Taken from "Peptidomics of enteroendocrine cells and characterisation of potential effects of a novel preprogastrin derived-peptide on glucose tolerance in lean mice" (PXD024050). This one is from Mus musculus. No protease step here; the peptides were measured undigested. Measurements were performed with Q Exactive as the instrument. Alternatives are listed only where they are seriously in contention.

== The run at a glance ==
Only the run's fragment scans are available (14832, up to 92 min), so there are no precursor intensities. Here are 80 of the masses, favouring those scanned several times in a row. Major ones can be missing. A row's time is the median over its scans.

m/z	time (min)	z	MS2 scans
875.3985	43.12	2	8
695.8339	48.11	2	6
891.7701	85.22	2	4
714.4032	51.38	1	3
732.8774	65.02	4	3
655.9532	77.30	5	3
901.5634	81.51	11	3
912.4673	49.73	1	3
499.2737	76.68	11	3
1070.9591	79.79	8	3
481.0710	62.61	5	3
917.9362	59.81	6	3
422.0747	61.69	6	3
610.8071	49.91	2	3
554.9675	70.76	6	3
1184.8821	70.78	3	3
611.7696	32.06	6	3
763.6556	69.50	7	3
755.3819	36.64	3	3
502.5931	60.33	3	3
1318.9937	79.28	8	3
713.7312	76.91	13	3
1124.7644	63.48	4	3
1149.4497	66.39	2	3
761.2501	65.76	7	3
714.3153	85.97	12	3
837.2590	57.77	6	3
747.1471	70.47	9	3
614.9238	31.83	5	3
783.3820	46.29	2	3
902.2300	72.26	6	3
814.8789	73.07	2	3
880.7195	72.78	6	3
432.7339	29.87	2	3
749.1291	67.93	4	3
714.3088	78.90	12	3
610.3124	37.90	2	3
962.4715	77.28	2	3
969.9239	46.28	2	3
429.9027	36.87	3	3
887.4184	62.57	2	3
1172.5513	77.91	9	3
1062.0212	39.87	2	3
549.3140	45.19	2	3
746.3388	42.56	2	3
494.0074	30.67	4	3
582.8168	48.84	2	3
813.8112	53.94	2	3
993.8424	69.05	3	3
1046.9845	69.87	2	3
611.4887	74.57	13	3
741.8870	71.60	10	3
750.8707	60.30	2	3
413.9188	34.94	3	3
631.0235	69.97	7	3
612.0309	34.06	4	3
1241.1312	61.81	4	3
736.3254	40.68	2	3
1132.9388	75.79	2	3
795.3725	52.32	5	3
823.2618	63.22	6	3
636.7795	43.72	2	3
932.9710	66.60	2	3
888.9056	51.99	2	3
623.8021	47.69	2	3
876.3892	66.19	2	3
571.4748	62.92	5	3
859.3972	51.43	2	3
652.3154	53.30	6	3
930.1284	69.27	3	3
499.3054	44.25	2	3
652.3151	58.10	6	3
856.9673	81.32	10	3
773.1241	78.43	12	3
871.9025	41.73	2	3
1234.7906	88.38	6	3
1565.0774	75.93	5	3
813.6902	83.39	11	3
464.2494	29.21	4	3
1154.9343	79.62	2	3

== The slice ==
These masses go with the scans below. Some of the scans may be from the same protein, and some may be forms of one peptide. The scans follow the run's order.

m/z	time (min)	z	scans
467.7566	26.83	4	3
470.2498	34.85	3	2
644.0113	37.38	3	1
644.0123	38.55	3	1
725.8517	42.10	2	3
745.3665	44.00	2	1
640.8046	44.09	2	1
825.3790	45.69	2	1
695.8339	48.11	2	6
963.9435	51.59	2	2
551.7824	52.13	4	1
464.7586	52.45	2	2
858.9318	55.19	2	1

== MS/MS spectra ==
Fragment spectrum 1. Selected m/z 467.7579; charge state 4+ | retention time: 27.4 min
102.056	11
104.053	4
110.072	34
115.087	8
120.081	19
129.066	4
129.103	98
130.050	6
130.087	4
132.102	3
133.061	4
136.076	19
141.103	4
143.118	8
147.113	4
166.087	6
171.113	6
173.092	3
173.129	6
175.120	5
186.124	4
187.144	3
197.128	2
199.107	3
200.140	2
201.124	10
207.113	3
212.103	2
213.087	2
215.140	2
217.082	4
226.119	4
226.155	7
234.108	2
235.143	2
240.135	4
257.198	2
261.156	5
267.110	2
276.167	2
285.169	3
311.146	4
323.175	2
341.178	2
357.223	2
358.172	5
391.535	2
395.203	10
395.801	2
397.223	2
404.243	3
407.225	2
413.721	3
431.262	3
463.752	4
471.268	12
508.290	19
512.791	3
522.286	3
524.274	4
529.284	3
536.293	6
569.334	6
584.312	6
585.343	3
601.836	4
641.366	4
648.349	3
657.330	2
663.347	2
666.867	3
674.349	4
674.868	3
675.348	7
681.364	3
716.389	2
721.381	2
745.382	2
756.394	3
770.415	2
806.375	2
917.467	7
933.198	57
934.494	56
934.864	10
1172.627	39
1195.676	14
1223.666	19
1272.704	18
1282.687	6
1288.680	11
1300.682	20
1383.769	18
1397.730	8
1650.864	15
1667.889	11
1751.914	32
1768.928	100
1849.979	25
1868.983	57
Candidate peptides:
1. VTRNPQTARQAHLYRG - 0.90
Source protein: Pyruvate kinase PKM (Pkm, P52480)
Fragment assignments:
* 395.20 = y3 +YRG
* 508.29 = y4 +L
* 323.18 = y5 2+ +H
* 716.39 = y6 +A
* 536.29 = y9 2+ +ARQ
* 1172.63 = y10 +T
* 1300.68 = y11 +Q
* 1397.73 = y12 +P
* 756.39 = y13 2+ +N
* 1667.89 = y14 +R
* 1768.93 = y15 +T
* 201.12 = b2 +VT
* 357.22 = b3 +R
* 471.27 = b4 +N
* 512.79 = b9 2+
* 1223.67 = b11 +QA
* 1282.69 = y11-H2O
* 1650.86 = y14-NH3
* 1751.91 = y15-NH3
* 173.13 = a2
* 110.07 = imm H
* 136.08 = imm Y

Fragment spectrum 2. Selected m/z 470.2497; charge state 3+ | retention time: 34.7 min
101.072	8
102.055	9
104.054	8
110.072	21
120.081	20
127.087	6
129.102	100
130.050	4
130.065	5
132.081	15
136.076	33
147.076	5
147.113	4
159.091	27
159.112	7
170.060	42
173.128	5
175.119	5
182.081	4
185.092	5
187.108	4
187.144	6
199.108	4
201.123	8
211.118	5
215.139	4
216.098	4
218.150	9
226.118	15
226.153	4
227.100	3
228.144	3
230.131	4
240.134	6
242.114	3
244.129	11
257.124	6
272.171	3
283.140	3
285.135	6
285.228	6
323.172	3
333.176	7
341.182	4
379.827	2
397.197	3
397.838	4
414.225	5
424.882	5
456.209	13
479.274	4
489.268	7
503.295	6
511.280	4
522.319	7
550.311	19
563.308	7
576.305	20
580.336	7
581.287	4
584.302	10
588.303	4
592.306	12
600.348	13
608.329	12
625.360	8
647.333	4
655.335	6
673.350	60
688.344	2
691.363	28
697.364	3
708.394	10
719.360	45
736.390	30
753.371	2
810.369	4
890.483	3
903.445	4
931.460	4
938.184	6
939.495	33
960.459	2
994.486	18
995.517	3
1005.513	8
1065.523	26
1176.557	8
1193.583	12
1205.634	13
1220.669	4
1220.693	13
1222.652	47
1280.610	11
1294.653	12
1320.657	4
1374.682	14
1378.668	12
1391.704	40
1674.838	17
Candidate peptides:
1. WARPPQPSGVDKA - 0.99
Source protein: Sulfotransferase 1C2 (Sult1c2, Q9D939)
Fragment assignments:
* 218.15 = y2 +KA
* 333.18 = y3 +D
* 489.27 = y5 +GV
* 576.31 = y6 +S
* 673.35 = y7 +P
* 995.52 = y10 +PPQ
* 1222.65 = y12 +AR
* 414.23 = b3 +WAR
* 511.28 = b4 +P
* 608.33 = b5 +P
* 736.39 = b6 +Q
* 201.12 = y2-NH3
* 655.34 = y7-H2O
* 1205.63 = y12-NH3
* 397.20 = b3-NH3
* 719.36 = b6-NH3
* 903.45 = b8-NH3
* 960.46 = b9-NH3
* 230.13 = a2
* 580.34 = a5
* 708.39 = a6
* 226.12 = SGV-H2O internal
* 242.11 = PSG internal
* 244.13 = SGV internal
* 323.17 = PPQ internal
* 341.18 = PSGV internal
* 456.21 = PSGVD internal
* 479.27 = RPPQ internal
* 584.30 = PSGVDK internal
* 101.07 = imm Q
* 159.09 = imm W

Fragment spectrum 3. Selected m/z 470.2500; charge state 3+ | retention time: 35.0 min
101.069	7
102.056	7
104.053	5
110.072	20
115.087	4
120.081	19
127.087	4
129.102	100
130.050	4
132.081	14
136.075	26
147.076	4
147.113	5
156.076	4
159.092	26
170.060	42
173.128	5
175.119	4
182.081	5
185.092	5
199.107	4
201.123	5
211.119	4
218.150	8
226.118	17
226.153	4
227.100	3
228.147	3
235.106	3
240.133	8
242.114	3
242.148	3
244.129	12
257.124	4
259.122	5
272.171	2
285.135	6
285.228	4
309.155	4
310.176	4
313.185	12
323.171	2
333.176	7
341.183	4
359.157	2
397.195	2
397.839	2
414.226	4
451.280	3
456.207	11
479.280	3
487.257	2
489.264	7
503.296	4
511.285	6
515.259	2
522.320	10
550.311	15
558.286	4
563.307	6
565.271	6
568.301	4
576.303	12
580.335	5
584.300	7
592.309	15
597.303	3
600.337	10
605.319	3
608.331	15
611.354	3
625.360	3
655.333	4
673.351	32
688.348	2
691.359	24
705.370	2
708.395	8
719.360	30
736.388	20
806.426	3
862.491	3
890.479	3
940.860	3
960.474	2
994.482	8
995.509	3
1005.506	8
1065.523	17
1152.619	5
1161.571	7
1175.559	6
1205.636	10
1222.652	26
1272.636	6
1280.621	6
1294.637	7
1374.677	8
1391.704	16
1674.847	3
The same precursor as scan 2 and at about the same time. Shared peaks include scan 2's b6, y2, y3, y5, y6, y7, y10 and y12.
Candidate peptides:
1. WARPPQPSGVDKA - 0.99
Source protein: Sulfotransferase 1C2 (Sult1c2, Q9D939)
Fragment assignments:
* 218.15 = y2 +KA
* 333.18 = y3 +D
* 489.26 = y5 +GV
* 576.30 = y6 +S
* 673.35 = y7 +P
* 995.51 = y10 +PPQ
* 1222.65 = y12 +AR
* 414.23 = b3 +WAR
* 511.29 = b4 +P
* 608.33 = b5 +P
* 736.39 = b6 +Q
* 201.12 = y2-NH3
* 558.29 = y6-H2O
* 655.33 = y7-H2O
* 1205.64 = y12-NH3
* 397.20 = b3-NH3
* 719.36 = b6-NH3
* 960.47 = b9-NH3
* 580.34 = a5
* 708.40 = a6
* 226.12 = SGV-H2O internal
* 242.11 = PSG internal
* 244.13 = SGV internal
* 323.17 = PPQ internal
* 341.18 = PSGV internal
* 359.16 = SGVD internal
* 456.21 = PSGVD internal
* 584.30 = PSGVDK internal
* 159.09 = imm W

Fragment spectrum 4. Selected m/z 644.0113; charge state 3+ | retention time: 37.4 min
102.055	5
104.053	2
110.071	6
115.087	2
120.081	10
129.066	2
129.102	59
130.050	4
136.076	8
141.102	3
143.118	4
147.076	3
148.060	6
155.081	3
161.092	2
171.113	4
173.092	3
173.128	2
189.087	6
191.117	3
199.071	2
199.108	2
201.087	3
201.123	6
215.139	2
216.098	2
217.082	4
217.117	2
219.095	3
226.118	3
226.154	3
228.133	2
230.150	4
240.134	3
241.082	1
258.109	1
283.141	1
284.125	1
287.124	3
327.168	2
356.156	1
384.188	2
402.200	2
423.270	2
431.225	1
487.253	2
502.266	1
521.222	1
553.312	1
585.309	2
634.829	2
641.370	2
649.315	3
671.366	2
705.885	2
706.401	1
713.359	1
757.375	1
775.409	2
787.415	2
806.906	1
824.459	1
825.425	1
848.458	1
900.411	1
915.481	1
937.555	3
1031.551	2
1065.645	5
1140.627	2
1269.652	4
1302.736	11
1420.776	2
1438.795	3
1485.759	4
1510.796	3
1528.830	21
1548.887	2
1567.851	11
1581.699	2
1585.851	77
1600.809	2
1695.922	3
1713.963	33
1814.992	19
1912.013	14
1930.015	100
Candidate peptides:
1. DTKGPEIRTGLIKGSGTAE - 0.99
Source protein: Pyruvate kinase PKM (Pkm, P52480)
Fragment assignments:
* 148.06 = y1 +E
* 219.10 = y2 +A
* 521.22 = y6
* 649.32 = y7 +K
* 1302.74 = y13
* 1528.83 = y15 +PE
* 1585.85 = y16 +G
* 1713.96 = y17 +K
* 1814.99 = y18 +T
* 217.08 = b2 +DT
* 173.09 = b3 2+ +K
* 402.20 = b4 +G
* 130.05 = y1-H2O
* 201.09 = y2-H2O
* 915.48 = y10-NH3
* 1567.85 = y16-H2O
* 1695.92 = y17-H2O
* 199.07 = b2-H2O
* 327.17 = b3-H2O
* 384.19 = b4-H2O
* 189.09 = a2
* 1930.02 = precursor
* 143.12 = GL-CO internal
* 155.08 = GP internal
* 171.11 = GL internal
* 230.15 = TK internal
* 284.13 = GPE internal
* 102.06 = imm E

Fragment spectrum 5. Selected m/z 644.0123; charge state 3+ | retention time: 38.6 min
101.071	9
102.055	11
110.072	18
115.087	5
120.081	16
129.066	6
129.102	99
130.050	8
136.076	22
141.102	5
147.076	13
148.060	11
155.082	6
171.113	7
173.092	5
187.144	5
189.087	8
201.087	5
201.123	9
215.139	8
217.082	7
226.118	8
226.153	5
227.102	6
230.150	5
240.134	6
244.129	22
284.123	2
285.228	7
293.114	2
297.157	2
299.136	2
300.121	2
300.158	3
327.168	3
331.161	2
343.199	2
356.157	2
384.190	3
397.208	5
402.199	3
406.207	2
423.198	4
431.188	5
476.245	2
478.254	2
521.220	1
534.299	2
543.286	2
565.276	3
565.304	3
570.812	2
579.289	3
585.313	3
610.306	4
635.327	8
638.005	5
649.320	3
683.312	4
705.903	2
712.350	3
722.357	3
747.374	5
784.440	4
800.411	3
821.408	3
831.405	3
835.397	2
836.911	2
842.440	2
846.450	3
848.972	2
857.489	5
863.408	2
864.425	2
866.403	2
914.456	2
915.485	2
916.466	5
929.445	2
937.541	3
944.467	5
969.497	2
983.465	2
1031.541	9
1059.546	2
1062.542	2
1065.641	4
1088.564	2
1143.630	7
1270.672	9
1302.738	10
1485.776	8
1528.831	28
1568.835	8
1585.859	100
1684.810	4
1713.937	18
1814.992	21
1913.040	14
Same precursor as scan 4. Shared peaks include that scan's y1, y6, y7, y13, y15, y16, y17 and y18.
Candidate peptides:
1. DTKGPEIRTGLIKGSGTAE - 0.90
Source protein: Pyruvate kinase PKM (Pkm, P52480)
Fragment assignments:
* 148.06 = y1 +E
* 521.22 = y6
* 649.32 = y7 +K
* 1302.74 = y13
* 1528.83 = y15 +PE
* 1585.86 = y16 +G
* 1713.94 = y17 +K
* 1814.99 = y18 +T
* 217.08 = b2 +DT
* 173.09 = b3 2+ +K
* 402.20 = b4 +G
* 130.05 = y1-H2O
* 201.09 = y2-H2O
* 915.49 = y10-NH3
* 1568.84 = y16-NH3
* 848.97 = y17-NH3 2+
* 327.17 = b3-H2O
* 384.19 = b4-H2O
* 189.09 = a2
* 638.01 = precursor-H2O 3+
* 284.12 = GPE internal
* 397.21 = GPEI internal
* 102.06 = imm E

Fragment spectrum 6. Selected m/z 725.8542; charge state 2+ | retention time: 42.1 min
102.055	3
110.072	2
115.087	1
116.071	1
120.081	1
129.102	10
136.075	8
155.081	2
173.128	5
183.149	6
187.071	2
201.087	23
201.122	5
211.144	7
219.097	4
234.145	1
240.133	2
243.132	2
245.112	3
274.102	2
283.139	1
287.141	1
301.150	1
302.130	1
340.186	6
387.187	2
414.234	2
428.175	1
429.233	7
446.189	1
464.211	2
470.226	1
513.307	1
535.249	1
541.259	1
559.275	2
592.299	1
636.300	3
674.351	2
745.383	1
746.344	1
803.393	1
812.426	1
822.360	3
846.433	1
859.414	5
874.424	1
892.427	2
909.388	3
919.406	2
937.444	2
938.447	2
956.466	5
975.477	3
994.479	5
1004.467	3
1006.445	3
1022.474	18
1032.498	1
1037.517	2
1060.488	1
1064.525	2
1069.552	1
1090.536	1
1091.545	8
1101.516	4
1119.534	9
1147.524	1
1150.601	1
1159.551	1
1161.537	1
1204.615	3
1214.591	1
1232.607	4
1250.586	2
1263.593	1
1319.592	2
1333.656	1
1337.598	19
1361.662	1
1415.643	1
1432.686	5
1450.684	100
Candidate peptides:
1. LSGETAKGDYPLEA - 0.99
Source protein: Pyruvate kinase PKM (Pkm, P52480)
Fragment assignments:
* 219.10 = y2 +EA
* 429.23 = y4 +PL
* 592.30 = y5 +Y
* 892.43 = y8 +KGD
* 1064.53 = y10 +TA
* 1250.59 = y12 +GE
* 201.12 = b2 +LS
* 387.19 = b4 +GE
* 559.28 = b6 +TA
* 859.41 = b9 +KGD
* 1022.47 = b10 +Y
* 1119.53 = b11 +P
* 1232.61 = b12 +L
* 1361.66 = b13 +E
* 201.09 = y2-H2O
* 746.34 = y7-H2O
* 874.42 = y8-H2O
* 1319.59 = y13-H2O
* 240.13 = b3-H2O
* 470.23 = b5-H2O
* 541.26 = b6-H2O
* 1004.47 = b10-H2O
* 1101.52 = b11-H2O
* 1214.59 = b12-H2O
* 173.13 = a2
* 994.48 = a10
* 1204.62 = a12
* 1333.66 = a13
* 274.10 = SGE internal
* 301.15 = KGD internal
* 340.19 = PLE internal
* 464.21 = KGDY internal
* 102.06 = imm E
* 136.08 = imm Y

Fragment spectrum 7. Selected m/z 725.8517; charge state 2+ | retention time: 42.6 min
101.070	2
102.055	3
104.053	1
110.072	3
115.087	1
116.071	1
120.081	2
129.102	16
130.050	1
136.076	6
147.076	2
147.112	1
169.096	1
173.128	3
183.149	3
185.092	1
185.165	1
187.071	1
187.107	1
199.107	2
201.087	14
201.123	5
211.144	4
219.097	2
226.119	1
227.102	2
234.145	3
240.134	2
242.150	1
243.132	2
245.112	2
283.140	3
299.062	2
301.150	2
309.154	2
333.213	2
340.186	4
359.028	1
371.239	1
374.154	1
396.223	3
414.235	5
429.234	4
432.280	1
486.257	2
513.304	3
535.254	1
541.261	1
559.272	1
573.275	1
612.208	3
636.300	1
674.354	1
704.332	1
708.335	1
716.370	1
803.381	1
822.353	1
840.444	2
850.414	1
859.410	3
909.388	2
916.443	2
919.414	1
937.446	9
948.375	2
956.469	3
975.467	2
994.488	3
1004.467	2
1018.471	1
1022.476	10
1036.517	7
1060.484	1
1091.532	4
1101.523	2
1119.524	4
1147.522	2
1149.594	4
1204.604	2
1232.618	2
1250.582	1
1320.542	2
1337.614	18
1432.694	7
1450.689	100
Same precursor as scan 6. Shared peaks include scan 6's b6, b9, b10, b11, b12, y2, y4 and y12.
Candidate peptides:
1. LSGETAKGDYPLEA - 0.90
Source protein: Pyruvate kinase PKM (Pkm, P52480)
Fragment assignments:
* 219.10 = y2 +EA
* 429.23 = y4 +PL
* 1250.58 = y12
* 1337.61 = y13 +S
* 201.12 = b2 +LS
* 559.27 = b6
* 859.41 = b9 +KGD
* 1022.48 = b10 +Y
* 1119.52 = b11 +P
* 1232.62 = b12 +L
* 201.09 = y2-H2O
* 240.13 = b3-H2O
* 541.26 = b6-H2O
* 1004.47 = b10-H2O
* 1101.52 = b11-H2O
* 173.13 = a2
* 994.49 = a10
* 1091.53 = a11
* 301.15 = KGD internal
* 340.19 = PLE internal
* 102.06 = imm E
* 136.08 = imm Y

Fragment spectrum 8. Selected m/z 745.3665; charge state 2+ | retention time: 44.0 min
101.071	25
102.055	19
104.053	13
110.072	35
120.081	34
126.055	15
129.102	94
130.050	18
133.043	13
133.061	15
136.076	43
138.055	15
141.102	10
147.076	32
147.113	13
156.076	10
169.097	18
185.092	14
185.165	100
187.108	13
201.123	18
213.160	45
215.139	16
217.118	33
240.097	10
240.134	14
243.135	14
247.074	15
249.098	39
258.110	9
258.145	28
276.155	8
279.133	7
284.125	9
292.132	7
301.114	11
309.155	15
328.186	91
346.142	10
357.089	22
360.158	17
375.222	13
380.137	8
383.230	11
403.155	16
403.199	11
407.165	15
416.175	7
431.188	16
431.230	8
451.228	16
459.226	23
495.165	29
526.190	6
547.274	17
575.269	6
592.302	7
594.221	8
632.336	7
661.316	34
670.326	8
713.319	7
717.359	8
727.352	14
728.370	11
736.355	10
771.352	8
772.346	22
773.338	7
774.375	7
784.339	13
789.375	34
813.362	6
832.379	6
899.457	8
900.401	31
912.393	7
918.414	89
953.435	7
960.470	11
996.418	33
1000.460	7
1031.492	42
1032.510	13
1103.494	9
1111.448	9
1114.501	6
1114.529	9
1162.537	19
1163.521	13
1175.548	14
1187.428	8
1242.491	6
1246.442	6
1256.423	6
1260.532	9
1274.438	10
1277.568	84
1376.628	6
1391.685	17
Candidate peptides:
1. IVDMIEQNGDVEK - 0.99
Source protein: Sulfotransferase 1C2 (Sult1c2, Q9D939)
Fragment assignments:
* 147.11 = y1 +K
* 276.16 = y2 +E
* 375.22 = y3 +V
* 547.27 = y5 +GD
* 661.32 = y6 +N
* 789.38 = y7 +Q
* 918.41 = y8 +E
* 1031.49 = y9 +I
* 1162.54 = y10 +M
* 1277.57 = y11 +D
* 1376.63 = y12 +V
* 213.16 = b2 +IV
* 328.19 = b3 +D
* 459.23 = b4 +M
* 129.10 = y1-H2O
* 258.15 = y2-H2O
* 771.35 = y7-H2O
* 772.35 = y7-NH3
* 900.40 = y8-H2O
* 1260.53 = y11-NH3
* 185.17 = a2
* 431.23 = a4
* 736.36 = precursor-H2O 2+
* 346.14 = VDM internal
* 360.16 = DMI internal
* 101.07 = imm Q
* 102.06 = imm E
* 104.05 = imm M

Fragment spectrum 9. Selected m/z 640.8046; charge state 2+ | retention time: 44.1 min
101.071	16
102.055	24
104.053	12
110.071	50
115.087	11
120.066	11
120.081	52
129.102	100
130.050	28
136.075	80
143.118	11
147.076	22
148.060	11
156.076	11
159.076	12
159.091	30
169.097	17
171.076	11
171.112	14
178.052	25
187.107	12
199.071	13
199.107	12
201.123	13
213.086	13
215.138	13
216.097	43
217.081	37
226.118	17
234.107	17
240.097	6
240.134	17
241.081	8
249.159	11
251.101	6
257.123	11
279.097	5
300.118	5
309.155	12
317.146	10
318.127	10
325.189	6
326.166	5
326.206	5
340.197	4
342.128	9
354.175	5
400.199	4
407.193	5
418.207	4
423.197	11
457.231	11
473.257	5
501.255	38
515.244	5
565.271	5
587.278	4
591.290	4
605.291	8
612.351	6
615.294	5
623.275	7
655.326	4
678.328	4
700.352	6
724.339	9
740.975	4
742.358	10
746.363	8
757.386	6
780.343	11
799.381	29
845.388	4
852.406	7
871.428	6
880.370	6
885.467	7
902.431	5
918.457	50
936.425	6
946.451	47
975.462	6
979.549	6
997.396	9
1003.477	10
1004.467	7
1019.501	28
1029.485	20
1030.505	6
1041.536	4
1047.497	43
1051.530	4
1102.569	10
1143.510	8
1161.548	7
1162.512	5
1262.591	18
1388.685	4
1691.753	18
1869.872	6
Candidate peptides:
1. TGWRPGSGFTNT - 0.99
Source protein: Pyruvate kinase PKM (Pkm, P52480)
Fragment assignments:
* 120.07 = y1 +T
* 234.11 = y2 +N
* 780.34 = y8
* 159.08 = b2 +TG
* 501.26 = b4 +WR
* 655.33 = b6 +PG
* 742.36 = b7 +S
* 799.38 = b8 +G
* 400.20 = b8 2+
* 946.45 = b9 +F
* 1047.50 = b10 +T
* 1161.55 = b11 +N
* 102.06 = y1-H2O
* 216.10 = y2-H2O
* 217.08 = y2-NH3
* 317.15 = y3-H2O
* 318.13 = y3-NH3
* 1162.51 = y11-NH3
* 724.34 = b7-H2O
* 1029.49 = b10-H2O
* 515.24 = b10-H2O 2+
* 473.26 = a4
* 918.46 = a9
* 1019.50 = a10
* 120.08 = imm F
* 159.09 = imm W

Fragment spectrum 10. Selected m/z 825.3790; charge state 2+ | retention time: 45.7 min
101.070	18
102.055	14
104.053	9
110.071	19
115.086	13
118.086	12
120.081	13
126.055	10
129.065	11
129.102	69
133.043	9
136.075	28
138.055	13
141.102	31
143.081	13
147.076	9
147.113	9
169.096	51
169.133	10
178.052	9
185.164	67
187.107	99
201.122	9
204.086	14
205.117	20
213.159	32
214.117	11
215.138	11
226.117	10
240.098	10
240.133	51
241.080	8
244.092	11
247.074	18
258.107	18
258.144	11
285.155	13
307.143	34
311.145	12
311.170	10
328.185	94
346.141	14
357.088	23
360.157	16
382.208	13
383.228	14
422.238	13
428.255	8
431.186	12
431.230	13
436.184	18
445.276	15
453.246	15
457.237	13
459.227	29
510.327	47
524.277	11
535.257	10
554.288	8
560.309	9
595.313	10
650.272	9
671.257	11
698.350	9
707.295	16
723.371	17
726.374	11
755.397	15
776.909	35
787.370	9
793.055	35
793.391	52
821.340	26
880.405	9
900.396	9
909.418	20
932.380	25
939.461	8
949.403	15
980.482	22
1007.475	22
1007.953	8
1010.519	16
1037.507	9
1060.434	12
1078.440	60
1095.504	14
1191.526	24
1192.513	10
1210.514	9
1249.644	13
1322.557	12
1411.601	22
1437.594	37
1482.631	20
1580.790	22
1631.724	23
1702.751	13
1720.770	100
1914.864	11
Relative to scan 8, the neutral mass is about 160.03 Da heavier. The peaks in common include that scan's b2, b3 and b4. Shifted by that mass: that scan's y1 to 307.14 (y2 here), y2 to 436.18 (y3 here), y3 to 535.26 (y4 here), y5 to 707.30 (y6 here), y6 to 821.34 (y7 here).
Candidate peptides:
1. IVDMIEQNGDVEKC(+57.02) - 0.99
Source protein: Sulfotransferase 1C2 (Sult1c2, Q9D939)
Fragment assignments:
* 307.14 = y2 +KC(+57.02)
* 436.18 = y3 +E
* 535.26 = y4 +V
* 650.27 = y5 +D
* 707.30 = y6 +G
* 821.34 = y7 +N
* 949.40 = y8 +Q
* 1078.44 = y9 +E
* 1191.53 = y10 +I
* 1322.56 = y11 +M
* 1437.59 = y12 +D
* 213.16 = b2 +IV
* 328.19 = b3 +D
* 459.23 = b4 +M
* 932.38 = y8-NH3
* 1060.43 = y9-H2O
* 185.16 = a2
* 431.23 = a4
* 346.14 = VDM internal
* 360.16 = DMI internal
* 101.07 = imm Q
* 102.06 = imm E
* 104.05 = imm M
* 133.04 = imm C(cam)

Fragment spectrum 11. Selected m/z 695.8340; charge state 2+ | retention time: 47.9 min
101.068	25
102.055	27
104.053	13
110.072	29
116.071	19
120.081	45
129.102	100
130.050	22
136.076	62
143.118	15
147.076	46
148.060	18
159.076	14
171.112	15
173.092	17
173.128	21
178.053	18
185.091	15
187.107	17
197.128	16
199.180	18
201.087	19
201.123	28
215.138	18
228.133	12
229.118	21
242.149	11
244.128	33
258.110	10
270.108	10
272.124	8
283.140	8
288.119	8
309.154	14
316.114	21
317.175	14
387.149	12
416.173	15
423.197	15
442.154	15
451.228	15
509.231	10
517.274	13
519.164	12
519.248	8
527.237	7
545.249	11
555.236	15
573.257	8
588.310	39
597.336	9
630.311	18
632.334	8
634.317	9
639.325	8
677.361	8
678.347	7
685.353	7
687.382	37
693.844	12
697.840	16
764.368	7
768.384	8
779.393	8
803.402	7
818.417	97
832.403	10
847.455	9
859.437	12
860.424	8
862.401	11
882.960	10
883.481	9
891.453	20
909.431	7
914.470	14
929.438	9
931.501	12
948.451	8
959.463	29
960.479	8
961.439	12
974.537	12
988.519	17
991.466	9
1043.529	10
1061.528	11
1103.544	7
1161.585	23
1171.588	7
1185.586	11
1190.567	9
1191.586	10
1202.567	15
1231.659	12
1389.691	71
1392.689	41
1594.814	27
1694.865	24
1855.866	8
Candidate peptides:
1. EASDGIMVARGDLG - 0.98
Source protein: Pyruvate kinase PKM (Pkm, P52480)
Fragment assignments:
* 517.27 = y5
* 588.31 = y6 +A
* 687.38 = y7 +V
* 818.42 = y8 +M
* 931.50 = y9 +I
* 988.52 = y10 +G
* 1103.54 = y11 +D
* 1190.57 = y12 +S
* 201.09 = b2 +EA
* 288.12 = b3 +S
* 573.26 = b6 +DGI
* 1202.57 = b12
* 171.11 = y2-H2O
* 914.47 = y9-NH3
* 270.11 = b3-H2O
* 442.15 = b5-H2O
* 555.24 = b6-H2O
* 102.06 = a1
* 173.09 = a2
* 104.05 = imm M

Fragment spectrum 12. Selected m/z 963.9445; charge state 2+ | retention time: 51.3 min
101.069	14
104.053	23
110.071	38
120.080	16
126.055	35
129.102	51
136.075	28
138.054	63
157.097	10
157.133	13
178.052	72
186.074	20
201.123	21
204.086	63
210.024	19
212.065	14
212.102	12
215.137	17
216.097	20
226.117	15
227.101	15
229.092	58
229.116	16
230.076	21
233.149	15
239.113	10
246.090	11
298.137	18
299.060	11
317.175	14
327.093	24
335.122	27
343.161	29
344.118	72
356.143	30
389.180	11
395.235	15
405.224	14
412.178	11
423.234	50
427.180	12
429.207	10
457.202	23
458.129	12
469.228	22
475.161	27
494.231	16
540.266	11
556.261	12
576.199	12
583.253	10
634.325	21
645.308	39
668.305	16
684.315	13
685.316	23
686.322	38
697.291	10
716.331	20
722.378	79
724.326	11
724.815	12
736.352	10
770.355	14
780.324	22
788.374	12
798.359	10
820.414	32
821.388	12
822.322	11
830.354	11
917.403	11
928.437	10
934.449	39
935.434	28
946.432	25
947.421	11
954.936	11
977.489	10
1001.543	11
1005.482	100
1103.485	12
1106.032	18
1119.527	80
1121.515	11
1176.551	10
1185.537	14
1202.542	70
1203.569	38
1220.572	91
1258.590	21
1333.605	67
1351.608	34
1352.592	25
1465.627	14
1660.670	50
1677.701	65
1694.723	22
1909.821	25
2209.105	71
Candidate peptides:
1. AITHPNWNANTMNNDLT - 0.99
Source protein: Chymopasin (Ctrl, Q9ER05)
Fragment assignments:
* 233.15 = y2 +LT
* 423.23 = b4
* 634.33 = b6 +PN
* 820.41 = b7 +W
* 934.45 = b8 +N
* 1005.48 = b9 +A
* 1119.53 = b10 +N
* 1220.57 = b11 +T
* 1351.61 = b12 +M
* 1694.72 = b15 +NND
* 215.14 = y2-H2O
* 405.22 = b4-H2O
* 1333.61 = b12-H2O
* 724.33 = b13-H2O 2+
* 724.82 = b13-NH3 2+
* 1677.70 = b15-NH3
* 157.13 = a2
* 395.24 = a4
* 977.49 = a9
* 954.94 = precursor-H2O 2+
* 343.16 = NDL internal
* 344.12 = NND internal
* 457.20 = NNDL internal
* 475.16 = MNND internal
* 104.05 = imm M
* 110.07 = imm H

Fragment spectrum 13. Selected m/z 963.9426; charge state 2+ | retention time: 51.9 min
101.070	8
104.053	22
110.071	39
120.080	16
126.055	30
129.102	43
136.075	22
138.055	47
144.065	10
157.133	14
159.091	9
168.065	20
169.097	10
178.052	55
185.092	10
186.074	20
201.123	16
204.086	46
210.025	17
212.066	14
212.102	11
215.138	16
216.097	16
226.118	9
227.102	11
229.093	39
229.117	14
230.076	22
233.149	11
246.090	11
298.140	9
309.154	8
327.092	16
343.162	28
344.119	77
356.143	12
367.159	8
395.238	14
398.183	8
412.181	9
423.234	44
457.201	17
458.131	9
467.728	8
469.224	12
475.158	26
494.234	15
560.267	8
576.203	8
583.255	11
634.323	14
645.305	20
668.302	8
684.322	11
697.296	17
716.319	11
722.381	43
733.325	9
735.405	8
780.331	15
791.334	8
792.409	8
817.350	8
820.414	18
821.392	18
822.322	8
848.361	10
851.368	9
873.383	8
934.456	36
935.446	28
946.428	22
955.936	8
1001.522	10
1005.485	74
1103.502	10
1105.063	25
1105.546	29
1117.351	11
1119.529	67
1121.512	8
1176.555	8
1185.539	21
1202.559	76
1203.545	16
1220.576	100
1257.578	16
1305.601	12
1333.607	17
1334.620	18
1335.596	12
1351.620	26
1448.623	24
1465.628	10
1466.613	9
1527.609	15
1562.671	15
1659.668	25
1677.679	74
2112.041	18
The same precursor as scan 12. The peaks in common include that scan's b6, b7, b8, b9, b10, b11, b12 and y2.
Candidate peptides:
1. AITHPNWNANTMNNDLT - 0.99
Source protein: Chymopasin (Ctrl, Q9ER05)
Fragment assignments:
* 233.15 = y2 +LT
* 423.23 = b4
* 634.32 = b6 +PN
* 820.41 = b7 +W
* 934.46 = b8 +N
* 467.73 = b8 2+
* 1005.49 = b9 +A
* 1119.53 = b10 +N
* 560.27 = b10 2+
* 1220.58 = b11 +T
* 1351.62 = b12 +M
* 733.33 = b13 2+ +N
* 215.14 = y2-H2O
* 1202.56 = b11-H2O
* 1203.55 = b11-NH3
* 1333.61 = b12-H2O
* 1448.62 = b13-NH3
* 1562.67 = b14-NH3
* 157.13 = a2
* 395.24 = a4
* 792.41 = a7
* 343.16 = NDL internal
* 344.12 = NND internal
* 398.18 = PNW internal
* 457.20 = NNDL internal
* 475.16 = MNND internal
* 104.05 = imm M
* 110.07 = imm H
* 159.09 = imm W
* 1334.62 = b12-H2O isotope

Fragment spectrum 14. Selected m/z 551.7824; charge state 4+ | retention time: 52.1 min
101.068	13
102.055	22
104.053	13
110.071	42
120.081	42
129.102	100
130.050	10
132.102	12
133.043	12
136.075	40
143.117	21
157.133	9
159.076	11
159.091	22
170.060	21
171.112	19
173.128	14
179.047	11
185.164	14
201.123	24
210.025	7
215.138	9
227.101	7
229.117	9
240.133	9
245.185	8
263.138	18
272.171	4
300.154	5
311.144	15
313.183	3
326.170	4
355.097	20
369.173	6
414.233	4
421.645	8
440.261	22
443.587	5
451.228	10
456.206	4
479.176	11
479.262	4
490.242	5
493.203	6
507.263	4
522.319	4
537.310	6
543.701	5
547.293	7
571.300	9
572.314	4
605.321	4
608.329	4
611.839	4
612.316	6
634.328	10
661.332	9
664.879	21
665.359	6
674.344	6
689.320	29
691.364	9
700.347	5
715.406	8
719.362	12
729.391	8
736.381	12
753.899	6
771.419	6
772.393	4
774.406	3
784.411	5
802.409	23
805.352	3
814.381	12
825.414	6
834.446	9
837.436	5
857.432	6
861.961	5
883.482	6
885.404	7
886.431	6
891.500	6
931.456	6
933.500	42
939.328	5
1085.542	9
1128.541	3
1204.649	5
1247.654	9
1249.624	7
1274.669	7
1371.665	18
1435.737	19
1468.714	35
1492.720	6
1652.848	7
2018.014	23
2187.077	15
Compared with scan 3, this peptide measures about 795.37 Da heavier. Recurring here: that scan's b5 and b6. Moved by the same mass: scan 3's y3 to 1128.54 (y10 here), y6 to 1371.67 (y13 here), y7 to 1468.71 (y14 here), y12 to 2018.01 (y19 here).
Candidate peptides:
1. WARPPQPSGVDKANEMPAPR - 0.99
Source protein: Sulfotransferase 1C2 (Sult1c2, Q9D939)
Fragment assignments:
* 272.17 = y2 +PR
* 440.26 = y4 +PA
* 571.30 = y5 +M
* 700.35 = y6 +E
* 814.38 = y7 +N
* 507.26 = y9 2+ +KA
* 1128.54 = y10 +D
* 1371.67 = y13 +SGV
* 1468.71 = y14 +P
* 490.24 = y14 3+
* 2018.01 = y19
* 608.33 = b5
* 736.38 = b6 +Q
* 931.46 = b17 2+
* 719.36 = b6-NH3
* 102.06 = imm E
* 104.05 = imm M
* 159.09 = imm W

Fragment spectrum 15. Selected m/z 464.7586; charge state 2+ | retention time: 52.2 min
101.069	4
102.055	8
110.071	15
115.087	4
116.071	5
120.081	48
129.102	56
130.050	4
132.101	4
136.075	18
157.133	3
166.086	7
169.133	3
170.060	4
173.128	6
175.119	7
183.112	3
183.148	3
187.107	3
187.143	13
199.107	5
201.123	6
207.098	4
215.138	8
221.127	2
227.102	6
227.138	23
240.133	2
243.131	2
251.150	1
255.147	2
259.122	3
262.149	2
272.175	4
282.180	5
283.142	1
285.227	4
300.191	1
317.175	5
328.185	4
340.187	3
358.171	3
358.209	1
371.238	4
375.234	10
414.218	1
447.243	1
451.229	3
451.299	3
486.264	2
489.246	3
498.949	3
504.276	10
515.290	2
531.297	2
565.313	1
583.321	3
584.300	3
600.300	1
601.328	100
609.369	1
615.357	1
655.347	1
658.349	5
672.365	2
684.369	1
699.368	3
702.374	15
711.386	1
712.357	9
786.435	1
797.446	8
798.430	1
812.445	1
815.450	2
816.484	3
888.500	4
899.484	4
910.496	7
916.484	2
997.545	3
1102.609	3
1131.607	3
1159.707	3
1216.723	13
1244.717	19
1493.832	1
Candidate peptides:
1. (+42.01)-ALTPELSR - 0.99
Source protein: Sulfotransferase 1C2 (Sult1c2, Q9D939)
Fragment assignments:
* 175.12 = y1 +R
* 262.15 = y2 +S
* 375.23 = y3 +L
* 504.28 = y4 +E
* 601.33 = y5 +P
* 702.37 = y6 +T
* 227.14 = b2 +(+42.01)-AL
* 328.19 = b3 +T
* 358.21 = y3-NH3
* 486.26 = y4-H2O
* 583.32 = y5-H2O
* 584.30 = y5-NH3
* 684.37 = y6-H2O
* 797.45 = y7-H2O
* 798.43 = y7-NH3
* 300.19 = a3
* 340.19 = PEL internal
* 102.06 = imm E

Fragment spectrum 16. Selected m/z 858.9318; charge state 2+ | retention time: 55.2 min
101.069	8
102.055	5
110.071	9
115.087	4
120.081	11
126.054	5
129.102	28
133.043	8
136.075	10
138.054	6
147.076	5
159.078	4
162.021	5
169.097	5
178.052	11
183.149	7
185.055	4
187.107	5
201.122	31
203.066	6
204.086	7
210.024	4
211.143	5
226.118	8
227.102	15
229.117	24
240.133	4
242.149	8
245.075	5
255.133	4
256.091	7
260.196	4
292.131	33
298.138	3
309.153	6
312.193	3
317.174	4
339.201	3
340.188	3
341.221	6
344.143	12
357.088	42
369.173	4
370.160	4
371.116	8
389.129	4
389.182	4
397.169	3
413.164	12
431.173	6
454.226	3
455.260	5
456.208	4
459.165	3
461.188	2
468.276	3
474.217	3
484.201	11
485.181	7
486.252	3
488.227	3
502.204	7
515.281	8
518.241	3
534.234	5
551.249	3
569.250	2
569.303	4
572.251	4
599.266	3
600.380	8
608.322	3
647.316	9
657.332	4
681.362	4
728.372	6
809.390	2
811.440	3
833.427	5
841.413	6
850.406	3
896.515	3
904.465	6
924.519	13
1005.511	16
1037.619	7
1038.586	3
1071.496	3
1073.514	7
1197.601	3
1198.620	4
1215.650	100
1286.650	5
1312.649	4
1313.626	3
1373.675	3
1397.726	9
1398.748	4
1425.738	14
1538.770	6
Candidate peptides:
1. DIDSAPITARNTGIIC(+57.02) - 0.99
Source protein: Pyruvate kinase PKM (Pkm, P52480)
Fragment assignments:
* 292.13 = y2 +IC(+57.02)
* 833.43 = y7
* 904.47 = y8 +A
* 1005.51 = y9 +T
* 1215.65 = y11 +PI
* 608.32 = y11 2+
* 229.12 = b2 +DI
* 344.14 = b3 +D
* 431.17 = b4 +S
* 599.27 = b6 +AP
* 1312.65 = b13
* 1425.74 = b14 +I
* 1198.62 = y11-NH3
* 413.16 = b4-H2O
* 484.20 = b5-H2O
* 201.12 = a2
* 1397.73 = a14
* 312.19 = PIT internal
* 133.04 = imm C(cam)

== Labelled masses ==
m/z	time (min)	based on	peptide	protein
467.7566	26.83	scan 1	VTRNPQTARQAHLYRG	Pkm
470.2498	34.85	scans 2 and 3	WARPPQPSGVDKA	Sult1c2
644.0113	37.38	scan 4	DTKGPEIRTGLIKGSGTAE	Pkm
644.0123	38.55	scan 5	DTKGPEIRTGLIKGSGTAE	Pkm
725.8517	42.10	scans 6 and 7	LSGETAKGDYPLEA	Pkm
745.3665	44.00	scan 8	IVDMIEQNGDVEK	Sult1c2
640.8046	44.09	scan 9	TGWRPGSGFTNT	Pkm
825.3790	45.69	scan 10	IVDMIEQNGDVEKC(+57.02)	Sult1c2
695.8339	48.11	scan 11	EASDGIMVARGDLG	Pkm
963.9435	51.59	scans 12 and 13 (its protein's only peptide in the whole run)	AITHPNWNANTMNNDLT	Ctrl (rests on one peptide)
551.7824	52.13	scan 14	WARPPQPSGVDKANEMPAPR	Sult1c2
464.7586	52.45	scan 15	(+42.01)-ALTPELSR	Sult1c2
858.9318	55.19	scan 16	DIDSAPITARNTGIIC(+57.02)	Pkm

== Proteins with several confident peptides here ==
- Scans 1, 4, 5, 6, 7, 9, 11 and 16: 6 peptides of Pyruvate kinase PKM (Pkm, P52480). These scans cover residues 34-49, 113-131, 285-298, 361-374, 453-468 and 513-524 of its 531 residues.
- Scans 2, 3, 8, 10, 14 and 15: 5 peptides of Sulfotransferase 1C2 (Sult1c2, Q9D939). These scans cover residues 2-9, 58-71 and 85-104 of its 296 residues.